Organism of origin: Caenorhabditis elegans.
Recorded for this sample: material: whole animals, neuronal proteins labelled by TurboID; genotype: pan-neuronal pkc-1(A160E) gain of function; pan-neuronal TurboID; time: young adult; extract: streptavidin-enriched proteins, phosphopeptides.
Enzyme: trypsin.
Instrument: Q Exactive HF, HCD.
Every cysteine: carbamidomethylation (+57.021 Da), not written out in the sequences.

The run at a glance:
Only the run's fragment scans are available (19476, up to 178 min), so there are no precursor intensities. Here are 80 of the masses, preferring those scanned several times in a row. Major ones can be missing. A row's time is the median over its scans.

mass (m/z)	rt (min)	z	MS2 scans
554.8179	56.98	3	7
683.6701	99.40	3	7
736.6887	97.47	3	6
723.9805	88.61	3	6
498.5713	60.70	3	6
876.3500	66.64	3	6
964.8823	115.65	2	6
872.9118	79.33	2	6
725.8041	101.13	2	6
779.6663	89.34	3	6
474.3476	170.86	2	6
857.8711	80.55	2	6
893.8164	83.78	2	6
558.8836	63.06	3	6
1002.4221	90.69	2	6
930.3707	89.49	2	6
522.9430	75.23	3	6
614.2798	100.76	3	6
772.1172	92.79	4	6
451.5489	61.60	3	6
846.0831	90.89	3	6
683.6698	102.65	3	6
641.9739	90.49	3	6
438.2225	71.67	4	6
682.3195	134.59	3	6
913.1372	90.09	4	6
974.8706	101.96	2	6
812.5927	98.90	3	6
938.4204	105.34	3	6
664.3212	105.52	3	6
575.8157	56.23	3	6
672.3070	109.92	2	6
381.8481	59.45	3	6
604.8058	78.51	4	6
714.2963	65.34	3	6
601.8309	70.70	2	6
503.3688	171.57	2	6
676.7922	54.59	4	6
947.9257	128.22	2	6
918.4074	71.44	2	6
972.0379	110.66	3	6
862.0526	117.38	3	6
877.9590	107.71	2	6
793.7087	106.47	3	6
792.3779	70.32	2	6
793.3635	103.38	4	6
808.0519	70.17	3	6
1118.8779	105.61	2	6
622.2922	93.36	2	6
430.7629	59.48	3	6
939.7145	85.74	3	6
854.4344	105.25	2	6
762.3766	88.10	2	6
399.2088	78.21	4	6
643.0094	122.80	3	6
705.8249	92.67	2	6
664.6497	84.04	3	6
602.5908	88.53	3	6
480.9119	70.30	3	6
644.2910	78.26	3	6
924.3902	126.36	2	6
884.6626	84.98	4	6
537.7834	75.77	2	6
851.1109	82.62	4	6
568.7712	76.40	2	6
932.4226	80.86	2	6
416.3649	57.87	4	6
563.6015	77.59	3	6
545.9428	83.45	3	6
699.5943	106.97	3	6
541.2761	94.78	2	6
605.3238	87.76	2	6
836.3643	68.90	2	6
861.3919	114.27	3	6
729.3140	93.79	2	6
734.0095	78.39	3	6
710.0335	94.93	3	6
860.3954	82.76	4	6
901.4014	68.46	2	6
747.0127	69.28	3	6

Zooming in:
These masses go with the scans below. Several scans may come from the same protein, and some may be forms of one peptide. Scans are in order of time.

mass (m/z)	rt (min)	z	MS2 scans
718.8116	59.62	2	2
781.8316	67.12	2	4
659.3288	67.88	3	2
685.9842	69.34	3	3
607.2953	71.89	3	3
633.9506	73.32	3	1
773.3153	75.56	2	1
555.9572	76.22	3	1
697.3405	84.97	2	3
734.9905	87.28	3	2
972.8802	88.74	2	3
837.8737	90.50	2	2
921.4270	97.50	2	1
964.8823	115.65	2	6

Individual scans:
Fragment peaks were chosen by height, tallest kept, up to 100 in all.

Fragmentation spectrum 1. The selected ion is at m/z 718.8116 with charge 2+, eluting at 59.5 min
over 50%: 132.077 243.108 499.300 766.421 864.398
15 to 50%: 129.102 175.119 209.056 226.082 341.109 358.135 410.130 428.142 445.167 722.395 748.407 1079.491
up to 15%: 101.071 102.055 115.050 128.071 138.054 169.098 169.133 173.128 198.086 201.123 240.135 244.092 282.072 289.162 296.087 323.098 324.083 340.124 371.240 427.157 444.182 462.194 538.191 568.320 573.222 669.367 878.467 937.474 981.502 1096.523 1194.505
What it could be: {"NQDSQPTS[Phospho]PINR": "probable, 95%"}
From: 4Fe-4S ferredoxin-type domain-containing protein (cid-1, Q09409)
Identified fragments:
101.071 → imm(Q)
175.119 → y1
226.082 → b2-NH3
243.108 → b2
244.092 → internal QD
289.162 → y2
340.124 → b3-H2O
341.109 → b3-NH3
358.135 → b3
427.157 → b4-H2O
428.142 → b4-NH3
445.167 → b4
499.300 → y4
568.320 → y5-H3PO4
573.222 → b5
669.367 → y6-H3PO4
766.421 → y7-H3PO4
864.398 → y7
981.502 → y9-H3PO4
1079.491 → y9
1194.505 → y10

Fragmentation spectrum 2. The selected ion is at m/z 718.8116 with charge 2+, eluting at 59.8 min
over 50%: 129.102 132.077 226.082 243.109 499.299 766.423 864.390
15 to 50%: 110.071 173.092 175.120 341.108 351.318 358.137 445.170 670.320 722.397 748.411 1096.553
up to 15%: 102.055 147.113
Same precursor as scan 1 and at about the same time. Shared peaks include scan 1's b2, b3, b4, y1, y4 and y7.
What it could be: {"NQDSQPTS[Phospho]PINR": "probable, 90%", "NQDSQPT[Phospho]SPINR": "outside chance, 10%"}
From: 4Fe-4S ferredoxin-type domain-containing protein (cid-1, Q09409)
Identified fragments (best match):
175.120 → y1
226.082 → b2-NH3
243.109 → b2
341.108 → b3-NH3
358.137 → b3
445.170 → b4
499.299 → y4
766.423 → y7-H3PO4
864.390 → y7
1096.553 → y10-H3PO4

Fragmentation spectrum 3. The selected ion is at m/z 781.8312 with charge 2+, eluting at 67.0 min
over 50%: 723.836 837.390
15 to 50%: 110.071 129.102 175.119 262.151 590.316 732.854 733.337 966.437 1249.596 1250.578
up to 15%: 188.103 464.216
What it could be: {"QSIS[Phospho]TESCSQISR": "favoured, 70%", "QSIST[Phospho]ESCSQISR": "outside chance, 20%", "QS[Phospho]ISTESCSQISR": "outside chance, 5%"}
From: Transmembrane channel-like protein 1 (tmc-1, D3KZG3)
Identified fragments (best match):
175.119 → y1
188.103 → a2
262.151 → y2
590.316 → y5
732.854 → prec-H3PO4(2+)
733.337 → y6-NH3
837.390 → y7
966.437 → y8
1249.596 → y11-H3PO4

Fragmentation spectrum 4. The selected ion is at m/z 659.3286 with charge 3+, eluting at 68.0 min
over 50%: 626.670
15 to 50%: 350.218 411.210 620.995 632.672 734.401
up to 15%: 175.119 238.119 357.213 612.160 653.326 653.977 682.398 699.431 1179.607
What it could be: {"RGQS[Phospho]PISSPASEPSAIRR": "uncertain, 60%", "something unlisted": "uncertain, 40%"}
From: Serine/threonine-protein phosphatase 4 regulatory subunit 1 (ppfr-1, G5ECH5), if the peptide is right
Identified fragments:
175.119 → y1
350.218 → y6(2+)
411.210 → b4-H3PO4
626.670 → prec-H3PO4(3+)
653.326 → prec-H2O(3+)
682.398 → y6-NH3
699.431 → y6
734.401 → y14(2+)

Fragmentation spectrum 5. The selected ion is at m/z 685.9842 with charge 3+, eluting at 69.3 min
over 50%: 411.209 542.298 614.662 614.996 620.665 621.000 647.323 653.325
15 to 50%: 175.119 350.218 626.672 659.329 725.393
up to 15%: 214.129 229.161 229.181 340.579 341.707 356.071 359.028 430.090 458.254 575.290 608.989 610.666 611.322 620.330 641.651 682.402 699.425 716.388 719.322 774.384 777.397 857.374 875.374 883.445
What it could be: {"RGQS[Phospho]PISS[Phospho]PASEPSAIRR": "probable, 85%", "RGQS[Phospho]PIS[Phospho]SPASEPSAIRR": "outside chance, 5%"}
From: Serine/threonine-protein phosphatase 4 regulatory subunit 1 (ppfr-1, G5ECH5)
Identified fragments (best match):
175.119 → y1
214.129 → b2
341.707 → y6-NH3(2+)
350.218 → y6(2+)
411.209 → b4-H3PO4
458.254 → y8(2+)
542.298 → y10(2+)
620.330 → y12-H3PO4(2+)
653.325 → prec-H3PO4(3+)
682.402 → y6-NH3
699.425 → y6
719.322 → b6
725.393 → y14-H3PO4(2+)
774.384 → y14(2+)
875.374 → b8-H3PO4

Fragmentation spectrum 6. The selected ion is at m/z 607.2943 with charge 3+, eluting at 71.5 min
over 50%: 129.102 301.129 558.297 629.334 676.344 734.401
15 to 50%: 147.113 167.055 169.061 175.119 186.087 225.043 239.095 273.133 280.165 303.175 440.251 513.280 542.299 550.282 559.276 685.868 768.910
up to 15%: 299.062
What it could be: {"GQS[Phospho]PISSPASEPSAIRR": "probable, 90%"}
From: Serine/threonine-protein phosphatase 4 regulatory subunit 1 (ppfr-1, G5ECH5)
Identified fragments:
169.061 → b2-NH3
175.119 → y1
186.087 → b2
542.299 → y10(2+)
629.334 → y12(2+)
685.868 → y13(2+)
734.401 → y14(2+)
768.910 → y15-H3PO4(2+)

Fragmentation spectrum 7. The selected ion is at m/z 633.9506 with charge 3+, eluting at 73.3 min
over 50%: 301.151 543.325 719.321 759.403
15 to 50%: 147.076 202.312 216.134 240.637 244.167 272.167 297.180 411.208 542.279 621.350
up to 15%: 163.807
Relative to scan 5, the neutral mass is about 156.10 Da lighter. Recurring here: scan 5's b6. Moved by the same mass, divided by the ion's charge: scan 5's y6 to 543.325 (y5 here), y6(2+) to 272.167 (y5(2+) here).
What it could be: {"RGQS[Phospho]PISS[Phospho]PASEPSAIR": "favoured, 80%", "RGQS[Phospho]PIS[Phospho]SPASEPSAIR": "outside chance, 5%"}
From: Serine/threonine-protein phosphatase 4 regulatory subunit 1 (ppfr-1, G5ECH5)
Identified fragments (best match):
272.167 → y5(2+)
411.208 → b4-H3PO4
542.279 → y11-H3PO4(2+)
543.325 → y5
621.350 → b6-H3PO4
719.321 → b6
759.403 → y7

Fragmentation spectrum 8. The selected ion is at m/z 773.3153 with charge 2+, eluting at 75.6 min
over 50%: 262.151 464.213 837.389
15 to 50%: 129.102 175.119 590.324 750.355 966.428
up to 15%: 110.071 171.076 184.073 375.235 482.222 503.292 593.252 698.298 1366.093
What it could be: {"[Gln->pyro-Glu]-QSIS[Phospho]TESCSQISR": "favoured, 80%", "[Gln->pyro-Glu]-QS[Phospho]ISTESCSQISR": "outside chance, 10%", "[Gln->pyro-Glu]-QSIST[Phospho]ESCSQISR": "outside chance, 5%"}
From: Transmembrane channel-like protein 1 (tmc-1, D3KZG3)
Identified fragments (best match):
171.076 → a2
175.119 → y1
262.151 → y2
375.235 → y3
482.222 → b5-H3PO4
503.292 → y4
590.324 → y5
698.298 → b7-H3PO4
750.355 → y6
837.389 → y7
966.428 → y8

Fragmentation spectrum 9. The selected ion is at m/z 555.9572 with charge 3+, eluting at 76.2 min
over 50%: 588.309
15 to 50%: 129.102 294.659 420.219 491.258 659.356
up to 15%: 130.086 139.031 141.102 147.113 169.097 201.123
What it could be: {"ISVS[Phospho]PTKTIAPASASR": "favoured, 70%", "ISVSPT[Phospho]KTIAPASASR": "outside chance, 10%", "ISVSPTKT[Phospho]IAPASASR": "outside chance, 10%"}
From: Transmembrane channel-like protein 1 (tmc-1, D3KZG3)
Identified fragments (best match):
141.102 → internal AP-CO
169.097 → internal AP
201.123 → b2
294.659 → y6(2+)
420.219 → y4
491.258 → y5
588.309 → y6
659.356 → y7

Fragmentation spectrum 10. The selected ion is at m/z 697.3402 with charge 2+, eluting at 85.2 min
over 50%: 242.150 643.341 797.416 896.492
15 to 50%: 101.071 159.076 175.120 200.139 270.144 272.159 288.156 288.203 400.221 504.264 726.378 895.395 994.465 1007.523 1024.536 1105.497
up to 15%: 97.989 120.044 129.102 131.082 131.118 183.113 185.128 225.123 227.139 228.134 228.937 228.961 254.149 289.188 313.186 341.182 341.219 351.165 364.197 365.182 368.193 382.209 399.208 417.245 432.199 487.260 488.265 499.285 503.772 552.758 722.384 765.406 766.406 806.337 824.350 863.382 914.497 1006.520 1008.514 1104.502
What it could be: {"SAIQVAT[Phospho]PEEIR": "secure, 99%"}
From: Transmembrane channel-like protein 1 (tmc-1, D3KZG3)
Identified fragments:
101.071 → imm(Q)
131.082 → a2
159.076 → b2
175.120 → y1
185.128 → internal AI
200.139 → internal QV-CO
228.134 → internal QV
242.150 → internal IQ
254.149 → b3-H2O
272.159 → b3
288.203 → y2
313.186 → internal AIQ
341.219 → internal IQV
382.209 → b4-H2O
399.208 → y7-H3PO4(2+)
400.221 → b4
417.245 → y3
499.285 → b5
552.758 → y9-H2O(2+)
643.341 → y5
726.378 → y6-H3PO4
797.416 → y7-H3PO4
806.337 → y6-H2O
824.350 → y6
895.395 → y7
896.492 → y8-H3PO4
994.465 → y8
1008.514 → b10-H3PO4
1024.536 → y9-H3PO4
1104.502 → y9-H2O
1105.497 → y9-NH3

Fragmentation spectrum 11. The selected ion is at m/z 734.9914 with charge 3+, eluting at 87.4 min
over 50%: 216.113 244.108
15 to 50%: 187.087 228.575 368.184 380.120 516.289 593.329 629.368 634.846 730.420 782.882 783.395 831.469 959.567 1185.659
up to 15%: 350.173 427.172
What it could be: {"GWNS[Phospho]NPTT[Phospho]PEKTTINVAGR": "probable, 90%"}
From: 4Fe-4S ferredoxin-type domain-containing protein (cid-1, Q09409)
Identified fragments:
216.113 → a2
244.108 → b2
380.120 → internal PTT[Phospho]
427.172 → b4-H3PO4
516.289 → y5
593.329 → y11(2+)
629.368 → y6
634.846 → y12-H3PO4(2+)
730.420 → y7
831.469 → y8
959.567 → y9
1185.659 → y11

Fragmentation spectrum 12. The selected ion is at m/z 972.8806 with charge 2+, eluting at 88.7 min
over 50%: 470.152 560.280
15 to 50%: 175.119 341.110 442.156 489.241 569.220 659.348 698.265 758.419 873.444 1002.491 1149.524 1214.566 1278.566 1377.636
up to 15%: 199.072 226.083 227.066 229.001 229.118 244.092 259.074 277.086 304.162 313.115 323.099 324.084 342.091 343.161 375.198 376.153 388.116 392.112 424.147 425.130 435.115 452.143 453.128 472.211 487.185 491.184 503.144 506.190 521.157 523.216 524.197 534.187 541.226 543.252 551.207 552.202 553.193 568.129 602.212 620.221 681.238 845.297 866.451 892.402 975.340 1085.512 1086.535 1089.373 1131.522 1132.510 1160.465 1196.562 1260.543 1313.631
What it could be: {"[Acetyl]-S[Phospho]DNEVEM[Oxidation]EDVVANAER": "secure, 99%"}
From: RNA-binding protein rnp-4 (rnp-4, Q21832)
Identified fragments:
175.119 → y1
226.083 → internal NE-H2O
227.066 → b2-H3PO4
229.118 → internal EV
244.092 → internal NE
259.074 → internal EM[Oxidation]-H2O
277.086 → internal EM[Oxidation]
304.162 → y2
341.110 → b3-H3PO4
343.161 → internal NEV
375.198 → y3
376.153 → internal VEM[Oxidation]
392.112 → internal M[Oxidation]ED
470.152 → b4-H3PO4
472.211 → y4-NH3
489.241 → y4
491.184 → internal M[Oxidation]EDV
521.157 → internal EM[Oxidation]ED
543.252 → y5-NH3
560.280 → y5
568.129 → b4
569.220 → b5-H3PO4
659.348 → y6
698.265 → b6-H3PO4
758.419 → y7
845.297 → b7-H3PO4
873.444 → y8
1002.491 → y9
1089.373 → b9-H3PO4
1131.522 → y10-H2O
1149.524 → y10
1214.566 → y11-CH4SO
1278.566 → y11
1313.631 → y12-CH4SO
1377.636 → y12

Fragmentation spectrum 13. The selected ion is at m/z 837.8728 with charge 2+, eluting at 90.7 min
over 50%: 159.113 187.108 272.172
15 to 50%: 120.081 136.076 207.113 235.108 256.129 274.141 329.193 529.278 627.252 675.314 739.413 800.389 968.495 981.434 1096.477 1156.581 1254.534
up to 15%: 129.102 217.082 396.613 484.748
What it could be: {"SVSFGTN[Deamidated]GSPIS[Phospho]TSPR": "favoured, 80%", "SVSFGTNGSPISTS[Phospho]PR via the M+1 peak": "outside chance, 10%"}
From: Serine/threonine-protein phosphatase 4 regulatory subunit 1 (ppfr-1, G5ECH5)
Identified fragments (best match):
120.081 → imm(F)
159.113 → a2
187.108 → b2
207.113 → internal SF-CO
217.082 → internal TN[Deamidated]
235.108 → internal SF
256.129 → b3-H2O
272.172 → y2
274.141 → b3
529.278 → y5-H3PO4
627.252 → y5
739.413 → y7-H3PO4
981.434 → y9
1096.477 → y10
1254.534 → y12

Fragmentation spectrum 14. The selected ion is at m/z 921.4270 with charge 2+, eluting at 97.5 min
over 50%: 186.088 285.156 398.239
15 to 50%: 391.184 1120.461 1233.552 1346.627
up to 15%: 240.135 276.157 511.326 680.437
What it could be: {"ANVIILS[Phospho]EDSSEIDEK": "uncertain, 55%", "ANVIILSEDSS[Phospho]EIDEK": "outside chance, 20%", "ANVIILSEDS[Phospho]SEIDEK": "outside chance, 15%"}
From: 4Fe-4S ferredoxin-type domain-containing protein (cid-1, Q09409)
Identified fragments (best match):
186.088 → b2
276.157 → y2
285.156 → b3
391.184 → y3
398.239 → b4
511.326 → b5
1120.461 → y10-H3PO4
1233.552 → y11-H3PO4
1346.627 → y12-H3PO4

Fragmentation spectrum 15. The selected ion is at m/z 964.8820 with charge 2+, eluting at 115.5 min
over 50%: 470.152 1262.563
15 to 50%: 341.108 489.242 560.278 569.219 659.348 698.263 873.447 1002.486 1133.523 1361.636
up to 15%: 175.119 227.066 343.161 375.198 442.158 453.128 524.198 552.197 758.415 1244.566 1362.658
Relative to scan 12, the neutral mass is about 16.00 Da lighter. Shared peaks include scan 12's y1, y3, y4, y5, y6, y7, y8 and y9. Shifted by that mass: that scan's y10 to 1133.523, y11 to 1262.563, y12 to 1361.636.
What it could be: {"[Acetyl]-S[Phospho]DNEVEMEDVVANAER": "secure, 99%"}
From: RNA-binding protein rnp-4 (rnp-4, Q21832)
Identified fragments:
175.119 → y1
227.066 → b2-H3PO4
341.108 → b3-H3PO4
343.161 → internal NEV
375.198 → y3
470.152 → b4-H3PO4
489.242 → y4
560.278 → y5
569.219 → b5-H3PO4
659.348 → y6
698.263 → b6-H3PO4
758.415 → y7
873.447 → y8
1002.486 → y9
1133.523 → y10
1244.566 → y11-H2O
1262.563 → y11
1361.636 → y12

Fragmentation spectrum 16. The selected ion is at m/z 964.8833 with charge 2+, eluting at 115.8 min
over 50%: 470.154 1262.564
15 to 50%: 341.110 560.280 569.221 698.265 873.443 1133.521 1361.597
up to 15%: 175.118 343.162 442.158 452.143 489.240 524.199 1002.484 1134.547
Same precursor as scan 15 and at about the same time. Recurring here: scan 15's y1, y4, y5, y8, y9, y10 and y11.
What it could be: {"[Acetyl]-S[Phospho]DNEVEMEDVVANAER": "secure, 99%"}
From: RNA-binding protein rnp-4 (rnp-4, Q21832)
Identified fragments:
175.118 → y1
341.110 → b3-H3PO4
343.162 → internal NEV
470.154 → b4-H3PO4
489.240 → y4
560.280 → y5
569.221 → b5-H3PO4
698.265 → b6-H3PO4
873.443 → y8
1002.484 → y9
1133.521 → y10
1262.564 → y11

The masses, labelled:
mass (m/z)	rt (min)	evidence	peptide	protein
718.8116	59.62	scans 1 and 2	NQDSQPTS[Phospho]PINR	cid-1
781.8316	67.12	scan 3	QSIS[Phospho]TESCSQISR (site uncertain)	tmc-1
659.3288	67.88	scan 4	RGQS[Phospho]PISSPASEPSAIRR (uncertain)	ppfr-1, if the peptide is right
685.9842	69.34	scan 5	RGQS[Phospho]PISS[Phospho]PASEPSAIRR (site uncertain)	ppfr-1
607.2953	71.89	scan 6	GQS[Phospho]PISSPASEPSAIRR	ppfr-1
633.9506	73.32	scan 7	RGQS[Phospho]PISS[Phospho]PASEPSAIR (site uncertain)	ppfr-1
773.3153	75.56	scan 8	[Gln->pyro-Glu]-QSIS[Phospho]TESCSQISR (site uncertain)	tmc-1
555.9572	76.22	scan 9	ISVS[Phospho]PTKTIAPASASR (site uncertain)	tmc-1
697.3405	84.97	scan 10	SAIQVAT[Phospho]PEEIR	tmc-1
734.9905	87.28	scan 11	GWNS[Phospho]NPTT[Phospho]PEKTTINVAGR	cid-1
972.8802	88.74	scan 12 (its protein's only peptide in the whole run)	[Acetyl]-S[Phospho]DNEVEM[Oxidation]EDVVANAER	rnp-4 (rests on one peptide)
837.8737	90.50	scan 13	SVSFGTN[Deamidated]GSPIS[Phospho]TSPR (modification uncertain)	ppfr-1
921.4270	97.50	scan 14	ANVIILS[Phospho]EDSSEIDEK (site uncertain)	cid-1
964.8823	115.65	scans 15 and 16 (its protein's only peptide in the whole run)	[Acetyl]-S[Phospho]DNEVEMEDVVANAER	rnp-4 (rests on one peptide)

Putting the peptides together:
- Scans 1, 2, 11 and 14: 3 peptides of 4Fe-4S ferredoxin-type domain-containing protein (cid-1, Q09409). These scans cover residues 70-81, 109-127 and 793-808 of its 1425 residues.
- Scans 3, 8, 9 and 10: 3 peptides of Transmembrane channel-like protein 1 (tmc-1, D3KZG3). These scans cover residues 1028-1052 and 1219-1234 of its 1285 residues.
- Scans 5, 6, 7 and 13: 4 peptides of Serine/threonine-protein phosphatase 4 regulatory subunit 1 (ppfr-1, G5ECH5). These scans cover residues 905-920 and 1334-1351 of its 1562 residues. Scan 4 may belong here too.